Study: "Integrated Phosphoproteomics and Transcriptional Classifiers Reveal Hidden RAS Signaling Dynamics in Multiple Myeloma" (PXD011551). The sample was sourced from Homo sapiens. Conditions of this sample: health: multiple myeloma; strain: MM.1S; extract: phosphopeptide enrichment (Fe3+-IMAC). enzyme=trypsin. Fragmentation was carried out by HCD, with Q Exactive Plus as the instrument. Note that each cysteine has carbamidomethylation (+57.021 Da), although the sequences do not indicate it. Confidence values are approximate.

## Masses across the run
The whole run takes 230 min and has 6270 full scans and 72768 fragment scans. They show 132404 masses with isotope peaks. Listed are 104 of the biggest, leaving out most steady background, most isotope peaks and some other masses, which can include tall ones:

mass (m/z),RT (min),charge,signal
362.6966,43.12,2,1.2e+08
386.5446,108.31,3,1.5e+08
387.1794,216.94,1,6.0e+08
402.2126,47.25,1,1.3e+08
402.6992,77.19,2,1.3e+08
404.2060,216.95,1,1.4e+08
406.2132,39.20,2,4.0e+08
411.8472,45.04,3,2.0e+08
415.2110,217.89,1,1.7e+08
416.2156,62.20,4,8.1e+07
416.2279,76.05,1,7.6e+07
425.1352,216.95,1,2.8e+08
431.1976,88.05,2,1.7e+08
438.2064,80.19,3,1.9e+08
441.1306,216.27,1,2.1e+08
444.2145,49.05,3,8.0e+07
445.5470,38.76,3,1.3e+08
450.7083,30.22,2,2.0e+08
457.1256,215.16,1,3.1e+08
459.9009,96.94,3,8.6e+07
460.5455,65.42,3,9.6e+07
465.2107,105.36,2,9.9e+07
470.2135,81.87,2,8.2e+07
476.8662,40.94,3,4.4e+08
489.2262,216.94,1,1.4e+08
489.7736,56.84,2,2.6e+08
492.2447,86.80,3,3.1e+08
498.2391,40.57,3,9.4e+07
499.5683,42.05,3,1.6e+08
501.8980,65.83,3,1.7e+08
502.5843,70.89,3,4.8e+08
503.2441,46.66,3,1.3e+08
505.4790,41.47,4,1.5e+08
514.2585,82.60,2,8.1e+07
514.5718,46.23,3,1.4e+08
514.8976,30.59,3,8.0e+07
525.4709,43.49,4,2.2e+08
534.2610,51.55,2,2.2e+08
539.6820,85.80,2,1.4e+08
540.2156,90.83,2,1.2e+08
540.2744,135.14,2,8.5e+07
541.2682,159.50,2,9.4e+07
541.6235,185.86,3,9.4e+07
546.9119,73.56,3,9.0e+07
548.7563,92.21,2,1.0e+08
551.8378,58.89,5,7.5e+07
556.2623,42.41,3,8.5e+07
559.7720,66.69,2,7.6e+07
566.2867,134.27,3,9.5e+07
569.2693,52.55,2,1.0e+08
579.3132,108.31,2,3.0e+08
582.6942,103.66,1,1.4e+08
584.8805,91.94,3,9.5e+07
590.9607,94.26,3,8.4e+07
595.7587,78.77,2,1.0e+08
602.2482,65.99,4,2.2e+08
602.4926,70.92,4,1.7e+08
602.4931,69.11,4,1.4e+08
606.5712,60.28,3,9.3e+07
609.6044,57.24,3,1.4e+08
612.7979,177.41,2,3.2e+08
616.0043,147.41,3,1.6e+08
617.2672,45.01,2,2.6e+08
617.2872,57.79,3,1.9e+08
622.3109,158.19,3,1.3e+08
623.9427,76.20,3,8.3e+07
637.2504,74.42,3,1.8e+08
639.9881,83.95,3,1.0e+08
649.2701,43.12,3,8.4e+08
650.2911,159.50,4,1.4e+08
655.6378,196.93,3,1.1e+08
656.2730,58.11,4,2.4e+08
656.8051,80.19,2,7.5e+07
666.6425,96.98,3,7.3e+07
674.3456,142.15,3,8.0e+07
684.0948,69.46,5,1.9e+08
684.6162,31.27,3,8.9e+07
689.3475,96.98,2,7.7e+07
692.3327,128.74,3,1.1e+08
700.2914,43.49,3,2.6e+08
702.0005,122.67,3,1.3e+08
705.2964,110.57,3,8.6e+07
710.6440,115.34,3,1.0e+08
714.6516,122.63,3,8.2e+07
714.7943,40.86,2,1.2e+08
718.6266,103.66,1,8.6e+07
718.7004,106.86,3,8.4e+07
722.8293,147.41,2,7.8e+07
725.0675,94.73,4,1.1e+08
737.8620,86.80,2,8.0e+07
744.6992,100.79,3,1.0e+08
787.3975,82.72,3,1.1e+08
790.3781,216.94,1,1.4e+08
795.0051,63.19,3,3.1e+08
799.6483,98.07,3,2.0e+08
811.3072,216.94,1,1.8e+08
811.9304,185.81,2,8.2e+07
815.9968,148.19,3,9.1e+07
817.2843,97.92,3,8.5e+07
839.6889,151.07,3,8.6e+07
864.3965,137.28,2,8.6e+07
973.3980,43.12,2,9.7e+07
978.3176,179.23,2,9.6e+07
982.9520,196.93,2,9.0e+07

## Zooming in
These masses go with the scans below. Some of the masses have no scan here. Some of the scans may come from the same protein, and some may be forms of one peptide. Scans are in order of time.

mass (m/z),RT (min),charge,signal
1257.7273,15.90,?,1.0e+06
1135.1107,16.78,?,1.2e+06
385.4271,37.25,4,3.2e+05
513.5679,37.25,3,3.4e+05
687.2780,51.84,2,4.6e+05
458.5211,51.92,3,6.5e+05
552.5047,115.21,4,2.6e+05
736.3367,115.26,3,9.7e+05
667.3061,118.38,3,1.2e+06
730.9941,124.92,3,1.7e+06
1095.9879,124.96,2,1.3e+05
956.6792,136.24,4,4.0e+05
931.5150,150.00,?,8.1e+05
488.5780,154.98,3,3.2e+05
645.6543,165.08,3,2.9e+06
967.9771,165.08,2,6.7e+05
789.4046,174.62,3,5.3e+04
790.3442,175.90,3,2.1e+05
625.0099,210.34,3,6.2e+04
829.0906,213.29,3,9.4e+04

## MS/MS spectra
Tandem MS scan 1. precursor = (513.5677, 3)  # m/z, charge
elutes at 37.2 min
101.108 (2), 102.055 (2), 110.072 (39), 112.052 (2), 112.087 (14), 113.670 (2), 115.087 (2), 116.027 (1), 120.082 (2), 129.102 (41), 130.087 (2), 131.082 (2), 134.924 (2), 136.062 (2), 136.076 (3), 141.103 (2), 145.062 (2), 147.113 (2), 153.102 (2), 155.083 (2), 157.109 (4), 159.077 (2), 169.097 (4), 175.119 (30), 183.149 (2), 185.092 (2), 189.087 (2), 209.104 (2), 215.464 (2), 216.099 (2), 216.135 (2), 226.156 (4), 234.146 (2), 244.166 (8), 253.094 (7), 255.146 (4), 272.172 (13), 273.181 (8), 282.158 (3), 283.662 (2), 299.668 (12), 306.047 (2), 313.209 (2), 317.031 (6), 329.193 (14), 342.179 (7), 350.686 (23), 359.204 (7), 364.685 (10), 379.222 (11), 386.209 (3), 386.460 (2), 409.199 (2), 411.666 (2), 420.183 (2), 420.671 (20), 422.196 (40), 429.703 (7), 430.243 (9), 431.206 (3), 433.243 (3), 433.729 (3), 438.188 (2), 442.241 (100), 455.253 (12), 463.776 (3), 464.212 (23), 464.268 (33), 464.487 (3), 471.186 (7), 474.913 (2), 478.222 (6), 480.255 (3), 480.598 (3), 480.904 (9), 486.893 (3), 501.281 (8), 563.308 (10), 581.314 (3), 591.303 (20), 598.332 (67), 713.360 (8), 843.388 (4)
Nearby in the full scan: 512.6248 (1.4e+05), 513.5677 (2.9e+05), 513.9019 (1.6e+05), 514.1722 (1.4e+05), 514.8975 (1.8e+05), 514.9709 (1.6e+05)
Leading candidate: RHDS[Phospho]LHDPAAPSR
Chance of being right: 95%
Source protein: Ankyrin repeat and SAM domain-containing protein 1A (ANKS1A, Q92625)
Peak identities:
110.072 → Imm-H
112.087 → Imm-R-NH3
157.109 → y1-H2O
175.119 → y1
299.668 → y6++
342.179 → y3-NH3
359.204 → y3
364.685 → b6-H3PO4++
409.199 → b3
422.196 → b7-H3PO4++
430.243 → y4
471.186 → b7++
478.222 → b4-H3PO4
480.904 → prec-H3PO4+++
501.281 → y5
581.314 → y6-NH3
591.303 → b5-H3PO4
598.332 → y6
713.360 → y7
843.388 → b7-H3PO4

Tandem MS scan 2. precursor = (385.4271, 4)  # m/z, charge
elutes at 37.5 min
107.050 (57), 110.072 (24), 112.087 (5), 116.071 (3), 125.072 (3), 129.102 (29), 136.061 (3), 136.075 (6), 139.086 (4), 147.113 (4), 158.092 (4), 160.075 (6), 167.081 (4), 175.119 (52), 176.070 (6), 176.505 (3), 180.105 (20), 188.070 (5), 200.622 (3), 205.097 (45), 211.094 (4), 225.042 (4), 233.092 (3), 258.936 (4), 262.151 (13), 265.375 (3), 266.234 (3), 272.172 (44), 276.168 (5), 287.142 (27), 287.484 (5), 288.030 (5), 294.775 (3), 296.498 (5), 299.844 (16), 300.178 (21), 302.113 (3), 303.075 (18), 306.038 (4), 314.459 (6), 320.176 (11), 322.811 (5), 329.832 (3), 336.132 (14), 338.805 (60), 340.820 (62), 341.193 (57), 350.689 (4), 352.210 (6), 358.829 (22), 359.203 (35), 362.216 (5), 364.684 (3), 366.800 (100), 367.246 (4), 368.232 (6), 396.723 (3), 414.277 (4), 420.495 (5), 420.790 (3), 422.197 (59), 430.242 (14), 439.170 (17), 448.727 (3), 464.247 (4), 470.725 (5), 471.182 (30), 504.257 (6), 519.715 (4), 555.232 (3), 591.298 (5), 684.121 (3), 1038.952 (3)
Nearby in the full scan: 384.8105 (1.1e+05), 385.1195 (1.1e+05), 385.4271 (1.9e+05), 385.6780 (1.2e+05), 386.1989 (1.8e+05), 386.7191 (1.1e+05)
Same neutral mass as scan 1, at another charge and at about the same time. The peaks in common include scan 1's b7++, y1, y3 and y4.
Leading candidate: RHDS[Phospho]LHDPAAPSR
Chance of being right: 99%
Source protein: Ankyrin repeat and SAM domain-containing protein 1A (ANKS1A, Q92625)
Peak identities:
110.072 → Imm-H
112.087 → Imm-R-NH3
158.092 → y1-NH3
175.119 → y1
180.105 → y3++
262.151 → y2
314.459 → b7+++
336.132 → b5-H2O++
341.193 → y3-H2O
359.203 → y3
364.684 → b6-H3PO4++
422.197 → b7-H3PO4++
430.242 → y4
470.725 → b8-H3PO4++
471.182 → b7++
519.715 → b8++
555.232 → b9++
591.298 → b5-H3PO4

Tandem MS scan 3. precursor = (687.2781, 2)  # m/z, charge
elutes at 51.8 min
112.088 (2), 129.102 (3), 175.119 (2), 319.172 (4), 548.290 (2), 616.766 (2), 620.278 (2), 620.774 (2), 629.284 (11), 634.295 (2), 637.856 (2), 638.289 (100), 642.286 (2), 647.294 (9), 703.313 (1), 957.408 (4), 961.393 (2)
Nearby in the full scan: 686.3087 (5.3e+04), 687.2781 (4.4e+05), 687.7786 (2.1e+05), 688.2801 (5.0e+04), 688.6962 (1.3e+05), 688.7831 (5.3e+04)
Leading candidate: ASREES[Phospho]WESGR
Chance of being right: 95%
Other possibilities: AS[Phospho]REESWESGR, probability 5%
Source protein: Putative RNA-binding protein Luc7-like 1 (LUC7L, Q9NQ29)
Peak identities for the first candidate:
112.088 → Imm-R-NH3
175.119 → y1
319.172 → y3
634.295 → y5
638.289 → prec-H3PO4++
642.286 → b6-H3PO4
703.313 → y6-H3PO4
957.408 → b8-H3PO4
961.393 → y8-H3PO4

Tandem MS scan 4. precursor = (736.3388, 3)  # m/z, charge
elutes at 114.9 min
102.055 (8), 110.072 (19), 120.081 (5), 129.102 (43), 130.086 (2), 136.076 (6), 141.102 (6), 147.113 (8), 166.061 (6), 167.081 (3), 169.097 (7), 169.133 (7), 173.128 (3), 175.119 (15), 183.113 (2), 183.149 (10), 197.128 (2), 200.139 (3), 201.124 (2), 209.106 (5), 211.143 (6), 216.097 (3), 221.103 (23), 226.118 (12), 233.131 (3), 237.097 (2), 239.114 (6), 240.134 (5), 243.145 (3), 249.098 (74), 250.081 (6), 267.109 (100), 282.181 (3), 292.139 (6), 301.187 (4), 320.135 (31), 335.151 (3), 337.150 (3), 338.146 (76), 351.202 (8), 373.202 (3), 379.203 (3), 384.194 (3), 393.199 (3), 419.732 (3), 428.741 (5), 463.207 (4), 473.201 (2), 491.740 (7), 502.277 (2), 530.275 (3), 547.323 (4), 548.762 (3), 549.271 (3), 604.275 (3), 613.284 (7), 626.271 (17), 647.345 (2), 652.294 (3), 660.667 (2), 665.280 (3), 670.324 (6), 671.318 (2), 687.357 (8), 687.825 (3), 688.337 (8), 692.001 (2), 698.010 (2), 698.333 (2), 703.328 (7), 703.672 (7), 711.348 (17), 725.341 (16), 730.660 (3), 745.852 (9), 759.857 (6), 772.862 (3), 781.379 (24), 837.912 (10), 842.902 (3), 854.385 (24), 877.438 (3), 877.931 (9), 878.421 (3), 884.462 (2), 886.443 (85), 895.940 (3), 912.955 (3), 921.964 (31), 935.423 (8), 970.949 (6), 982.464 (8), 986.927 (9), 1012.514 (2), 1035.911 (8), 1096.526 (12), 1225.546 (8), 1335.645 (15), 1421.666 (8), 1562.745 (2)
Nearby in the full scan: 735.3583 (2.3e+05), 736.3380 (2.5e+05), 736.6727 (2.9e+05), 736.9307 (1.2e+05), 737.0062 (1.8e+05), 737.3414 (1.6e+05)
Leading candidate: EHAPLAS[Phospho]PVENKEVYQCR
Chance of being right: 99%
Source protein: Zinc finger and BTB domain-containing protein 21 (ZBTB21, Q9ULJ3)
Peak identities:
102.055 → a1
110.072 → Imm-H
136.076 → Imm-Y
141.102 → internal-AP-CO
169.097 → internal-AP
169.133 → internal-PV-CO
175.119 → y1
183.149 → internal-PL-CO
197.128 → internal-PV
211.143 → internal-PL
239.114 → a2
243.145 → internal-NK
249.098 → b2-H2O
267.109 → b2
282.181 → internal-APL
320.135 → b3-H2O
335.151 → y2
338.146 → b3
393.199 → b8-H3PO4++
463.207 → y3
491.740 → y7++
530.275 → b5-H2O
548.762 → y8++
604.275 → y9-H2O++
613.284 → y9++
626.271 → y4
688.337 → b7-H3PO4
703.672 → prec-H3PO4+++
711.348 → y11++
725.341 → y5
730.660 → prec-NH3+++
745.852 → y12-H3PO4++
781.379 → y13-H3PO4++
837.912 → y14-H3PO4++
854.385 → y6
884.462 → b9-H3PO4
886.443 → y15-H3PO4++
921.964 → y16-H3PO4++
935.423 → y15++
970.949 → y16++
982.464 → y7
1096.526 → y8
1225.546 → b11
1421.666 → y11

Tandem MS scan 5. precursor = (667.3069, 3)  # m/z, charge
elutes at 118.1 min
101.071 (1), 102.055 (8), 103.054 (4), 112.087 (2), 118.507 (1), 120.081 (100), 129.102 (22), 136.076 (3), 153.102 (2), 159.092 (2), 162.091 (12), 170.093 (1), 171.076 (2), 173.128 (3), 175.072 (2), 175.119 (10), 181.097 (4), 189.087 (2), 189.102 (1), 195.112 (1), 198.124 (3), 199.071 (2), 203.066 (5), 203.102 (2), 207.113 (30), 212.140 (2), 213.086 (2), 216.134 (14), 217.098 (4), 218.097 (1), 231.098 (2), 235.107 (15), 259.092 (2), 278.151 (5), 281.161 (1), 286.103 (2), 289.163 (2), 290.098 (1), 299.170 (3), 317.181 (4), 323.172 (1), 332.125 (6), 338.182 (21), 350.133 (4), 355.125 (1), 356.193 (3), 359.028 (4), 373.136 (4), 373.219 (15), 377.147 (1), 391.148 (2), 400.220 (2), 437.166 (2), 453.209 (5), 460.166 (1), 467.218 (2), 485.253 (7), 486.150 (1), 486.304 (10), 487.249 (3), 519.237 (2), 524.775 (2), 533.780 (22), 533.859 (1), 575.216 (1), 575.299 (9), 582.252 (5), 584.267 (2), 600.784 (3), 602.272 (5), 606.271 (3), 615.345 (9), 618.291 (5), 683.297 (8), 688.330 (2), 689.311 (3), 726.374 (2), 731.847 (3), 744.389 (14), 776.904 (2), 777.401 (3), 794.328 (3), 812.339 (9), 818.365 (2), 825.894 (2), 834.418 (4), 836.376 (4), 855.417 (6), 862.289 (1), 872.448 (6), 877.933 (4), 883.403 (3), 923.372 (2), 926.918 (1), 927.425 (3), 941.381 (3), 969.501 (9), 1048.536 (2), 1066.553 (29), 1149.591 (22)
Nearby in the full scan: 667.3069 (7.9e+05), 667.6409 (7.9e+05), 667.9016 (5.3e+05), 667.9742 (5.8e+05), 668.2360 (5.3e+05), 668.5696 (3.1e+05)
Leading candidate: FSDSTSKT[Phospho]PPQEELPTR
Chance of being right: 99%
Source protein: DNA endonuclease RBBP8 (RBBP8, Q99708)
Peak identities:
101.071 → Imm-Q
102.055 → Imm-E
112.087 → Imm-R-NH3
120.081 → Imm-F
171.076 → internal-ST-H2O
175.072 → internal-SD-CO
175.119 → y1
189.087 → internal-ST
195.112 → internal-PP
198.124 → internal-SK-H2O
203.066 → internal-SD
207.113 → a2
216.134 → internal-SK
217.098 → b2-H2O
231.098 → internal-EE-CO
235.107 → b2
259.092 → internal-EE
290.098 → internal-SDS
299.170 → y5-H2O++
317.181 → internal-TSK
323.172 → internal-PPQ
332.125 → b3-H2O
350.133 → b3
356.193 → y3-NH3
373.219 → y3
391.148 → internal-SDST
437.166 → b4
467.218 → b9-H3PO4++
485.253 → y8++
486.304 → y4
524.775 → y9-H2O++
533.780 → y9++
575.299 → y10-H3PO4++
615.345 → y5
688.330 → y11++
726.374 → y6-H2O
731.847 → y12++
744.389 → y6
776.904 → y14-H3PO4++
777.401 → y14-H3PO4++ M+1
825.894 → y14++
834.418 → y15-H3PO4++
836.376 → b8-H3PO4
855.417 → y7-NH3
872.448 → y7
877.933 → y16-H3PO4++
883.403 → y15++
926.918 → y16++
969.501 → y8
1048.536 → y9-H2O
1066.553 → y9
1149.591 → y10-H3PO4

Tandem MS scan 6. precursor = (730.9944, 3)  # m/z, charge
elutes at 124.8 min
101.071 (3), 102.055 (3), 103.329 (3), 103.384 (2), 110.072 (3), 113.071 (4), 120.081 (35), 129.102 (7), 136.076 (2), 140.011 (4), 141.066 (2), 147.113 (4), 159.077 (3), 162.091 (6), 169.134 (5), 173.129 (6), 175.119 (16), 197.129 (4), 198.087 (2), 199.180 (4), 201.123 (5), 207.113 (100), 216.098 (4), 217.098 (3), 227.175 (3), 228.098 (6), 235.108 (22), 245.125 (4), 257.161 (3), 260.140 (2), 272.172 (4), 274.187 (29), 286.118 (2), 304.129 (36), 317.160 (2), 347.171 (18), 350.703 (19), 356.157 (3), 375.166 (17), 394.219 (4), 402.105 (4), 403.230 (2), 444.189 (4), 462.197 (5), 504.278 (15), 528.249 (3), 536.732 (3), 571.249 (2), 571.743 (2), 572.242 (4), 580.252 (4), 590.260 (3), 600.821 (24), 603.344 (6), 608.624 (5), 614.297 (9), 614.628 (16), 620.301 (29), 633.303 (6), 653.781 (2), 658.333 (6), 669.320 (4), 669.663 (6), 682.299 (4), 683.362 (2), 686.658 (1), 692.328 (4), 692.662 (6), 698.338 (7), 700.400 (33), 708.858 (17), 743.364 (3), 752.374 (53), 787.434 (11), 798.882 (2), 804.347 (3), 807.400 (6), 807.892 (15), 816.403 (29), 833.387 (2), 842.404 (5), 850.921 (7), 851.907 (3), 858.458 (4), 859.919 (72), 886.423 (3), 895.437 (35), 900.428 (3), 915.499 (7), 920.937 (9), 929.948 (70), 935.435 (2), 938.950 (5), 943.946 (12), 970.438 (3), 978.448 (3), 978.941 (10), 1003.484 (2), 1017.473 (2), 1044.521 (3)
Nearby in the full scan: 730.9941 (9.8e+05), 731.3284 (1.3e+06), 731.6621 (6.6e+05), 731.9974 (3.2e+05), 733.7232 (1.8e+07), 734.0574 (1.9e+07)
Leading candidate: SFS[Phospho]ASQSTDREGASPVTEVR
Chance of being right: 99%
Source protein: Zinc finger and BTB domain-containing protein 21 (ZBTB21, Q9ULJ3)
Peak identities:
101.071 → Imm-Q
102.055 → Imm-E
120.081 → Imm-F
141.066 → internal-AS-H2O
159.077 → internal-AS
169.134 → internal-PV-CO
173.129 → internal-VT-CO
175.119 → y1
197.129 → internal-PV
198.087 → internal-SQ-H2O
201.123 → internal-VT
207.113 → a2
216.098 → internal-SQ
217.098 → b2-H2O
235.108 → b2
257.161 → y2-NH3
274.187 → y2
304.129 → b3-H3PO4
350.703 → y6++
375.166 → b4-H3PO4
394.219 → y7++
402.105 → b3
403.230 → y3
462.197 → b5-H3PO4
504.278 → y4
590.260 → b6-H3PO4
600.821 → y11++
603.344 → y5
653.781 → b13-H3PO4++
658.333 → y12++
698.338 → prec-H3PO4+++
700.400 → y6
708.858 → y13++
743.364 → y14-H2O++
752.374 → y14++
787.434 → y7
807.400 → y15-H2O++
807.892 → y15-NH3++
816.403 → y15++
850.921 → y16-H2O++
859.919 → y16++
886.423 → y17-H2O++
895.437 → y17++
929.948 → y18-H3PO4++
978.941 → y18++
1003.484 → y19-H3PO4++

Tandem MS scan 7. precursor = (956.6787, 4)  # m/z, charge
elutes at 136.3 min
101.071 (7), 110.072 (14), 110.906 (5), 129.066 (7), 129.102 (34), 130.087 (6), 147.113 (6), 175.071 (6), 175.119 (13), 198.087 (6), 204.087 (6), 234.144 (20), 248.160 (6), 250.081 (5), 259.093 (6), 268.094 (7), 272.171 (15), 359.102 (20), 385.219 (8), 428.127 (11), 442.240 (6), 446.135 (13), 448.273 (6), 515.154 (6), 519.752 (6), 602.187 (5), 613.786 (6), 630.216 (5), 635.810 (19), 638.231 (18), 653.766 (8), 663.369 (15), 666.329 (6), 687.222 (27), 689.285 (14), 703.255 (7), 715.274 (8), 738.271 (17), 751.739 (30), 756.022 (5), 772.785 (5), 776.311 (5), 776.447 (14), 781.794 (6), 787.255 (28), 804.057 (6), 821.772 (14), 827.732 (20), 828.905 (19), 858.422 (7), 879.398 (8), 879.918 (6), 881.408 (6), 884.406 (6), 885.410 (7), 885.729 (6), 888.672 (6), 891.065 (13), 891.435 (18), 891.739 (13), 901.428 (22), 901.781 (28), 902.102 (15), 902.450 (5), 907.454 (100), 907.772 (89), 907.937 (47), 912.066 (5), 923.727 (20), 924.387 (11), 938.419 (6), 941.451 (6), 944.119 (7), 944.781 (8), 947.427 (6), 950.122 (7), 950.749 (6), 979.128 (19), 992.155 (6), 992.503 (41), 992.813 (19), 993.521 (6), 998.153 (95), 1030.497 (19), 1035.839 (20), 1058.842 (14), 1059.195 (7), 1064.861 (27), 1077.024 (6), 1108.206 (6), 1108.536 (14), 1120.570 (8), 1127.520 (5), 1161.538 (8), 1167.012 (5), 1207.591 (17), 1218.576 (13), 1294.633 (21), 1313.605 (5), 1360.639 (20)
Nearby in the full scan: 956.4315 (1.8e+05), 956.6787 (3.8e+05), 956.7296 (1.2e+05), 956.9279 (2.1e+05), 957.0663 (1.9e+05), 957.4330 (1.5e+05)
Leading candidate: SSSCES[Phospho]LGSQPAAARPPSVDSLSSASTSHSENSVHTK via the M+1 peak
Chance of being right: 30%
Other possibilities: SSS[Phospho]CESLGSQPAAARPPSVDSLSSASTSHSENSVHTK via the M+1 peak, probability 25%; SSSCESLGS[Phospho]QPAAARPPSVDSLSSASTSHSENSVHTK via the M+1 peak, probability 20%; SSSCESLGSQPAAARPPS[Phospho]VDSLSSASTSHSENSVHTK via the M+1 peak, probability 10%
Source protein: Phosphatidylinositol-3,5-bisphosphate 3-phosphatase MTMR2 (MTMR2, Q13614)
Peak identities for the first candidate:
101.071 → Imm-Q
110.072 → Imm-H
129.102 → y1-H2O
130.087 → y1-NH3
147.113 → y1
175.071 → b2
248.160 → y2
385.219 → y3
519.752 → y9++
613.786 → y11++
776.311 → b15-H2O++
804.057 → y23+++
827.732 → y24+++
879.918 → y17++
884.406 → y8-NH3
885.410 → y8-NH3 M+1
901.428 → y8
907.454 → y27+++
950.122 → y28+++
979.128 → y29+++
998.153 → y30+++
1030.497 → y20++
1035.839 → y31+++
1127.520 → y22++
1313.605 → y12
1360.639 → y27++

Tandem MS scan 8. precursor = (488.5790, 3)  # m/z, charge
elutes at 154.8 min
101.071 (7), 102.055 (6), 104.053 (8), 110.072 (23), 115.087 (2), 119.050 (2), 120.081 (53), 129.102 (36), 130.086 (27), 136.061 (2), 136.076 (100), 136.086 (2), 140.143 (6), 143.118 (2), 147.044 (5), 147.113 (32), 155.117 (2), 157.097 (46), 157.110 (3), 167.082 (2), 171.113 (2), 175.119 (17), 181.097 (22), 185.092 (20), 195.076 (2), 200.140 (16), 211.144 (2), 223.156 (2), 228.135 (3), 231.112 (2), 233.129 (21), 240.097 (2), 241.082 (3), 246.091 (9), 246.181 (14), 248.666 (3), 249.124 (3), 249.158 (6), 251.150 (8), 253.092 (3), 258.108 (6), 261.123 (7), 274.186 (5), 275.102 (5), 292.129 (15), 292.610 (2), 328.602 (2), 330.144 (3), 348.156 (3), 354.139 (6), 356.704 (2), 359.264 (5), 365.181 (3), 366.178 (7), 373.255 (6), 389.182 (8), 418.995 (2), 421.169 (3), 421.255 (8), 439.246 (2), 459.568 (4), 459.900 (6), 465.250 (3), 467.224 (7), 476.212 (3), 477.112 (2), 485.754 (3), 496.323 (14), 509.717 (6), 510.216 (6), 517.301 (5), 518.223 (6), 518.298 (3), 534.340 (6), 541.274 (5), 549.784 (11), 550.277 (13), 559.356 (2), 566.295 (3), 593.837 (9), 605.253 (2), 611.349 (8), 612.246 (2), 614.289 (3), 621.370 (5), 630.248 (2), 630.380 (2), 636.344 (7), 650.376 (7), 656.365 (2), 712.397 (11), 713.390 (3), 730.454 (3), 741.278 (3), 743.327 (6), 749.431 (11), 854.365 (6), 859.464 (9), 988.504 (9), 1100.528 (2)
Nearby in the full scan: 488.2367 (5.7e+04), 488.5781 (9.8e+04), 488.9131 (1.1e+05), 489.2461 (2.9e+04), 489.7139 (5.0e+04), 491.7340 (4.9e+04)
Leading candidate: SPYQEFTDHLVK
Chance of being right: 99%
Source protein: Small ribosomal subunit protein uS5 (RPS2, P15880)
Peak identities:
101.071 → Imm-Q
102.055 → Imm-E
110.072 → Imm-H
120.081 → Imm-F
129.102 → y1-H2O
130.086 → y1-NH3
136.076 → Imm-Y
147.113 → y1
157.097 → a2
167.082 → b2-H2O
185.092 → b2
223.156 → internal-HL-CO
231.112 → internal-FT-H2O
233.129 → internal-PY-CO
240.097 → internal-QE-H2O
246.181 → y2
248.666 → y4++
249.124 → internal-FT
251.150 → internal-HL
253.092 → internal-DH
258.108 → internal-QE
261.123 → internal-PY
292.129 → internal-YQ
330.144 → b3-H2O
348.156 → b3
354.139 → internal-TDH
356.704 → y6++
359.264 → y3
366.178 → internal-DHL
389.182 → internal-PYQ
421.169 → internal-YQE
459.568 → y11+++
459.900 → y11+++ M+1
467.224 → internal-TDHL
476.212 → b4
485.754 → y8-H2O++
496.323 → y4
518.223 → internal-PYQE
549.784 → y9-H2O++
550.277 → y9-NH3++
605.253 → b5
611.349 → y5
712.397 → y6
859.464 → y7
988.504 → y8

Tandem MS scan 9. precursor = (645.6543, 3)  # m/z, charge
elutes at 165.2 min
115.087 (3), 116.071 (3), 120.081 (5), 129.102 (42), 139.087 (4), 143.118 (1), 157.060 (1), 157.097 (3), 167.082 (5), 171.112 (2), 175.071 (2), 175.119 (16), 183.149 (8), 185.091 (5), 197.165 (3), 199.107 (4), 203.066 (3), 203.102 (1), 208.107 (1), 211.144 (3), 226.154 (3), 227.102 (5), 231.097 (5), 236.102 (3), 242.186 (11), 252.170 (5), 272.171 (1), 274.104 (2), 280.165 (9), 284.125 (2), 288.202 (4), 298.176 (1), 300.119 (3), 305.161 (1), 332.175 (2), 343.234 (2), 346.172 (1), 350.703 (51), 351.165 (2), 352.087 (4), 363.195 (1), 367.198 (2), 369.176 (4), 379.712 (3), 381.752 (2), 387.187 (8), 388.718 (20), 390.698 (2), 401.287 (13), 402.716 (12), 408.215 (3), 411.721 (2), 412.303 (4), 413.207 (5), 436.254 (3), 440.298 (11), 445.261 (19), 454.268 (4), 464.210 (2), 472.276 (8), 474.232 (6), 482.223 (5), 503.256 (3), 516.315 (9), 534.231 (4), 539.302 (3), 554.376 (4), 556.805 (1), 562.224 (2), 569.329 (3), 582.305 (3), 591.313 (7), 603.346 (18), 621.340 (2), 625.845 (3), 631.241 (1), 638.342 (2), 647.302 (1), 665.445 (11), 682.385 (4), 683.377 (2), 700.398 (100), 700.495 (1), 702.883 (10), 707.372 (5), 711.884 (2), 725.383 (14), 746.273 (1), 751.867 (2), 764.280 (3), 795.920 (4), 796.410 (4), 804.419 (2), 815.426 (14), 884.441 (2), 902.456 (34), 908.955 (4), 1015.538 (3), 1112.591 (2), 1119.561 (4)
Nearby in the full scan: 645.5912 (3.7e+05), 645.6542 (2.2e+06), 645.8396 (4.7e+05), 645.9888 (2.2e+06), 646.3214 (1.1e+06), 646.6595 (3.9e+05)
Leading candidate: IKTEPSS[Phospho]PLSDPSDIIR
Chance of being right: 90%
Other possibilities: IKTEPS[Phospho]SPLSDPSDIIR, probability 5%
Source protein: Zinc finger and BTB domain-containing protein 21 (ZBTB21, Q9ULJ3)
Peak identities for the first candidate:
157.097 → internal-PS-CO
167.082 → internal-PS-H2O
175.071 → internal-SD-CO
175.119 → y1
183.149 → internal-PL-CO
185.091 → internal-PS
199.107 → internal-EP-CO
203.066 → internal-SD
203.102 → internal-TE-CO
211.144 → internal-PL
227.102 → internal-EP
231.097 → internal-TE
242.186 → b2
280.165 → internal-PLS-H2O
288.202 → y2
298.176 → internal-PLS
300.119 → internal-SDP
343.234 → b3
350.703 → y6++
352.087 → internal-PSS[Phospho]
363.195 → b7-H3PO4++
401.287 → y3
408.215 → y7++
411.721 → b8-H3PO4++
454.268 → b4-H2O
472.276 → b4
516.315 → y4
556.805 → y10++
562.224 → internal-PSS[Phospho]PL
569.329 → b5
591.313 → y11-H3PO4++
603.346 → y5
682.385 → y6-H2O
683.377 → y6-NH3
700.398 → y6
725.383 → b7-H3PO4
815.426 → y7
884.441 → y8-H2O
902.456 → y8
1015.538 → y9
1112.591 → y10

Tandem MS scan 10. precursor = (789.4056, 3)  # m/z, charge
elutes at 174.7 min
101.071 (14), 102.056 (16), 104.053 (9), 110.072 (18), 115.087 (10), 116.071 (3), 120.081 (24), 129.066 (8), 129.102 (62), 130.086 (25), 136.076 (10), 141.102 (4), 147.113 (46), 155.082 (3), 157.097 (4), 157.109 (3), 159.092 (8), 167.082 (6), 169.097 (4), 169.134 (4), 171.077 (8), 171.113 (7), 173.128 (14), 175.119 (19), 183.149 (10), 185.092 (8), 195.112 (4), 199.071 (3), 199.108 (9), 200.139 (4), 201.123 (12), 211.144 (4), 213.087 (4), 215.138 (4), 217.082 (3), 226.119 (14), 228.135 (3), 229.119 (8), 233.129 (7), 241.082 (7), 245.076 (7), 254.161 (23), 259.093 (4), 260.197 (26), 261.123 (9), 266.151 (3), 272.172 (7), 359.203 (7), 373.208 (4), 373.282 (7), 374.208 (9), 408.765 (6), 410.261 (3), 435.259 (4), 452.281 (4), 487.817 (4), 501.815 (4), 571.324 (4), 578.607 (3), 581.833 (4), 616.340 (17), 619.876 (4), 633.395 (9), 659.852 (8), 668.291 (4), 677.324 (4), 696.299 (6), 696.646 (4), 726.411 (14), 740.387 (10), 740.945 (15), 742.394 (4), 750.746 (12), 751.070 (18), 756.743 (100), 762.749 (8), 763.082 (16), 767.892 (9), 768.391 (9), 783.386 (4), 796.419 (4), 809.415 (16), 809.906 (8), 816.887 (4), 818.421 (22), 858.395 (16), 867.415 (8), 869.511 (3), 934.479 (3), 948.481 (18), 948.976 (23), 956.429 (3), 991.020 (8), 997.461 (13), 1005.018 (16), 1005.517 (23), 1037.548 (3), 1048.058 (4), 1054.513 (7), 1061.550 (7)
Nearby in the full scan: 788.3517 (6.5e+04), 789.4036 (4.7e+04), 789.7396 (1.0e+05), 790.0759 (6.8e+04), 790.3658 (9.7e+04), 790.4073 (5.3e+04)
Leading candidate: RPRPPVLSVCS[Phospho]SSETPYLLK
Chance of being right: 95%
Source protein: Zinc finger and BTB domain-containing protein 21 (ZBTB21, Q9ULJ3)
Peak identities:
102.056 → Imm-E
129.102 → y1-H2O
130.086 → y1-NH3
136.076 → Imm-Y
147.113 → y1
254.161 → b2
260.197 → y2
373.282 → y3
374.208 → internal-PYL
408.765 → b7++
410.261 → b3
452.281 → b8++
501.815 → b9++
581.833 → b10++
616.340 → b11-H3PO4++
633.395 → y5
659.852 → b12-H3PO4++
756.743 → prec-H3PO4+++
767.892 → b14-H3PO4++
768.391 → b14-H3PO4++ M+1
816.887 → b14++
818.421 → b15-H3PO4++
858.395 → b15-H2O++
867.415 → b15++
948.481 → b17-H3PO4++
948.976 → b17-H3PO4++ M+1
997.461 → b17++
1005.018 → b18-H3PO4++
1005.517 → b18-H3PO4++ M+1
1037.548 → y9
1061.550 → b19-H3PO4++

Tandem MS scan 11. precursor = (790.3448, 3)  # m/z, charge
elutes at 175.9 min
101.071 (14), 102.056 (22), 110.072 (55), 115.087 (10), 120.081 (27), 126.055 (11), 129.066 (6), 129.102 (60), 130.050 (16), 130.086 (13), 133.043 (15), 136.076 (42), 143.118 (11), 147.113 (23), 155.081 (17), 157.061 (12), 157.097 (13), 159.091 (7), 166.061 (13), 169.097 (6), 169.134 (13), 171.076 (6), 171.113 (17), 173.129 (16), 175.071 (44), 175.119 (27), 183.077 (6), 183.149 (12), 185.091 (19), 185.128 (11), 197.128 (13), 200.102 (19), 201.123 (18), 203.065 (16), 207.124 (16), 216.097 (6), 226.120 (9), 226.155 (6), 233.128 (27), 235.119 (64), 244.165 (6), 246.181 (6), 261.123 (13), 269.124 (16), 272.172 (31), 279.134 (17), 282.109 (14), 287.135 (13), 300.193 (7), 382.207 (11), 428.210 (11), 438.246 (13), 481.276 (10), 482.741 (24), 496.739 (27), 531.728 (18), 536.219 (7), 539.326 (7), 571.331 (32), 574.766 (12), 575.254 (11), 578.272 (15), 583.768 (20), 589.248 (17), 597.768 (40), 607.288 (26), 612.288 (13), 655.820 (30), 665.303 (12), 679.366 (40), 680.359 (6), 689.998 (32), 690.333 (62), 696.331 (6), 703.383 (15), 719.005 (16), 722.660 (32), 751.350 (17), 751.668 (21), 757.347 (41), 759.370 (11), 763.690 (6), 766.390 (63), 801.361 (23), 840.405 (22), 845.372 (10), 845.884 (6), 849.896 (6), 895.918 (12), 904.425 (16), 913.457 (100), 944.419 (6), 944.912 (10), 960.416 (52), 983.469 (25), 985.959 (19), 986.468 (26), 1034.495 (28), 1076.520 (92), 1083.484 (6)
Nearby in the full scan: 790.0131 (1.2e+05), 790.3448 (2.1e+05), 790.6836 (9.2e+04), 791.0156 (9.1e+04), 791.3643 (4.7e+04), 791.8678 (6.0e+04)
Leading candidate: DSPYQSRGS[Phospho]PHYFSPFRPY via the M+1 peak
Chance of being right: 95%
Source protein: Serine/arginine-rich splicing factor 9 (SRSF9, Q13242)
Peak identities:
101.071 → Imm-Q
110.072 → Imm-H
120.081 → Imm-F
136.076 → Imm-Y
157.097 → internal-SP-CO
175.071 → a2
185.091 → internal-SP
203.065 → b2
207.124 → internal-PH-CO
216.097 → internal-QS
235.119 → internal-PH
261.123 → y2-H2O
279.134 → y2
282.109 → b3-H2O
597.768 → b11-H3PO4++
607.288 → y9++
655.820 → y10++
690.333 → y11-H3PO4++
722.660 → y17+++
751.668 → y18+++
757.347 → prec-H3PO4+++
766.390 → y6
840.405 → y14-H3PO4++
845.884 → y13++
913.457 → y7
944.419 → y15-H2O++
944.912 → y15-NH3++
960.416 → b9-H3PO4
1034.495 → y17-H3PO4++
1076.520 → y8
1083.484 → y17++

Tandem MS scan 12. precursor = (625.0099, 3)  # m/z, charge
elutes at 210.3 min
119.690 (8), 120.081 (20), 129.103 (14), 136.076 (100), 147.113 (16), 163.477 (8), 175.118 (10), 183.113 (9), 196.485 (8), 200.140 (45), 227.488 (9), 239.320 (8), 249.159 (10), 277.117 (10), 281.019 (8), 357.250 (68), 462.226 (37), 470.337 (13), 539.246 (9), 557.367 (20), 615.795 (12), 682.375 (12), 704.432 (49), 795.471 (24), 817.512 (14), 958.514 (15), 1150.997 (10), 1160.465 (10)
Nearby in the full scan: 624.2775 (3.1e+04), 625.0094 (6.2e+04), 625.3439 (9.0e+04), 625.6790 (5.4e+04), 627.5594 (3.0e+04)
Leading candidate: IKS[Phospho]LEEIYLFSLPIK
Chance of being right: 99%
Source protein: Small ribosomal subunit protein uS5 (RPS2, P15880)
Peak identities:
120.081 → Imm-F
129.103 → y1-H2O
136.076 → Imm-Y
147.113 → y1
357.250 → y3
470.337 → y4
557.367 → y5
682.375 → b6-H3PO4
704.432 → y6
795.471 → b7-H3PO4
817.512 → y7
958.514 → b8-H3PO4

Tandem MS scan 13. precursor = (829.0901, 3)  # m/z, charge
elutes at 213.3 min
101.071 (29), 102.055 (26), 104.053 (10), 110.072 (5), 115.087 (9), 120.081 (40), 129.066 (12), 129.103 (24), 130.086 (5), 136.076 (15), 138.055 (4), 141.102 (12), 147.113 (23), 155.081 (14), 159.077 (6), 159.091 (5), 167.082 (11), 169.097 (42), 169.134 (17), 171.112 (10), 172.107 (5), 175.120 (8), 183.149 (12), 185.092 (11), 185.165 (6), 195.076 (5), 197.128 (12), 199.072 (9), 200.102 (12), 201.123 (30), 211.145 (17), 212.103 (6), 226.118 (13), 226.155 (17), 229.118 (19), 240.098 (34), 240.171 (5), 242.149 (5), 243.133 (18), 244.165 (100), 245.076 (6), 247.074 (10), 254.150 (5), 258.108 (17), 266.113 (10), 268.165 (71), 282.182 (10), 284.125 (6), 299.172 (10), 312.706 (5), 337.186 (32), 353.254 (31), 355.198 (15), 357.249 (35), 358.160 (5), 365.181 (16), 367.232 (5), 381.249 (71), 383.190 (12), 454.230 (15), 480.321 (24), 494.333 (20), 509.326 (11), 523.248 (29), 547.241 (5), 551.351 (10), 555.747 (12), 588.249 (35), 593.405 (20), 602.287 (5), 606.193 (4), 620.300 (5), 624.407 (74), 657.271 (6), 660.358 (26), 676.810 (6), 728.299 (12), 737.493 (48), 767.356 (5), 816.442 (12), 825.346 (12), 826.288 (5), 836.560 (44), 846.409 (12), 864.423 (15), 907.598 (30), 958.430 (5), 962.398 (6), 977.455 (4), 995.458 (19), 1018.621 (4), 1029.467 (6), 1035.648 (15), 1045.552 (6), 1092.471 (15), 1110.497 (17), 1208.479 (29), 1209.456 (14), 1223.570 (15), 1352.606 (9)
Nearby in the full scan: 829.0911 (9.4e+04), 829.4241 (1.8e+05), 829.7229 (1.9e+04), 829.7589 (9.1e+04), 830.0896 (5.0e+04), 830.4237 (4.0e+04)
Leading candidate: EGPVAS[Phospho]PPFMDLEQAVLPAVIPK
Chance of being right: 99%
Source protein: Serine/threonine-protein kinase WNK1 (WNK1, Q9H4A3)
Peak identities:
101.071 → Imm-Q
102.055 → a1
104.053 → Imm-M
120.081 → Imm-F
129.103 → y1-H2O
130.086 → y1-NH3
147.113 → y1
159.077 → a2
226.155 → y2-H2O
244.165 → y2
254.150 → internal-GPV
266.113 → b3-H2O
268.165 → internal-PVA
282.182 → internal-LPA
284.125 → b3
299.172 → internal-QAV
312.706 → y6++
355.198 → a4
357.249 → y3
358.160 → internal-DLE
365.181 → b4-H2O
381.249 → internal-AVLP
383.190 → b4
454.230 → b5
523.248 → b6-H3PO4
588.249 → internal-PPFMD
620.300 → b7-H3PO4
624.407 → y6
737.493 → y7
836.560 → y8
864.423 → b9-H3PO4
907.598 → y9
962.398 → b9
995.458 → b10-H3PO4
1018.621 → y10-NH3
1035.648 → y10
1110.497 → b11-H3PO4
1208.479 → b11
1223.570 → b12-H3PO4
1352.606 → b13-H3PO4

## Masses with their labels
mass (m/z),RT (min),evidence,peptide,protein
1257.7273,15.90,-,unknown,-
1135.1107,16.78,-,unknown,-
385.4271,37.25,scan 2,RHDS[Phospho]LHDPAAPSR,ANKS1A
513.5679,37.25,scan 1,RHDS[Phospho]LHDPAAPSR,ANKS1A
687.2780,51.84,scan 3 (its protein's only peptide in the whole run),ASREES[Phospho]WESGR (site uncertain),LUC7L (rests on one peptide)
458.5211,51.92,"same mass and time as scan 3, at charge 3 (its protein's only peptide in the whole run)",ASREES[Phospho]WESGR (site uncertain),LUC7L (rests on one peptide)
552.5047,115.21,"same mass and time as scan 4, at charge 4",EHAPLAS[Phospho]PVENKEVYQCR,ZBTB21
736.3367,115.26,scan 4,EHAPLAS[Phospho]PVENKEVYQCR,ZBTB21
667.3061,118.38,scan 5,FSDSTSKT[Phospho]PPQEELPTR,RBBP8
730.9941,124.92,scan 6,SFS[Phospho]ASQSTDREGASPVTEVR,ZBTB21
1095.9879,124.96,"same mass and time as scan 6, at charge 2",SFS[Phospho]ASQSTDREGASPVTEVR,ZBTB21
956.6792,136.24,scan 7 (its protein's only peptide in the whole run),SSSCES[Phospho]LGSQPAAARPPSVDSLSSASTSHSENSVHTK via the M+1 peak (site uncertain),MTMR2 (rests on one peptide)
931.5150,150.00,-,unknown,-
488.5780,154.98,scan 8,SPYQEFTDHLVK,RPS2
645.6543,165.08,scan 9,IKTEPSS[Phospho]PLSDPSDIIR (site uncertain),ZBTB21
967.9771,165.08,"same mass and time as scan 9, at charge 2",IKTEPSS[Phospho]PLSDPSDIIR (site uncertain),ZBTB21
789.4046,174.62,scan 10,RPRPPVLSVCS[Phospho]SSETPYLLK,ZBTB21
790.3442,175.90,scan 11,DSPYQSRGS[Phospho]PHYFSPFRPY via the M+1 peak,SRSF9
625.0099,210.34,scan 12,IKS[Phospho]LEEIYLFSLPIK,RPS2
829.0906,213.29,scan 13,EGPVAS[Phospho]PPFMDLEQAVLPAVIPK,WNK1

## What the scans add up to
- Scans 4, 6, 9 and 10: 4 peptides of Zinc finger and BTB domain-containing protein 21 (ZBTB21, Q9ULJ3). These scans cover residues 274-293, 409-445 and 708-725 of its 1066 residues.
- Scans 8 and 12: 2 peptides of Small ribosomal subunit protein uS5 (RPS2, P15880). These scans cover residues 75-89 and 264-275 of its 293 residues.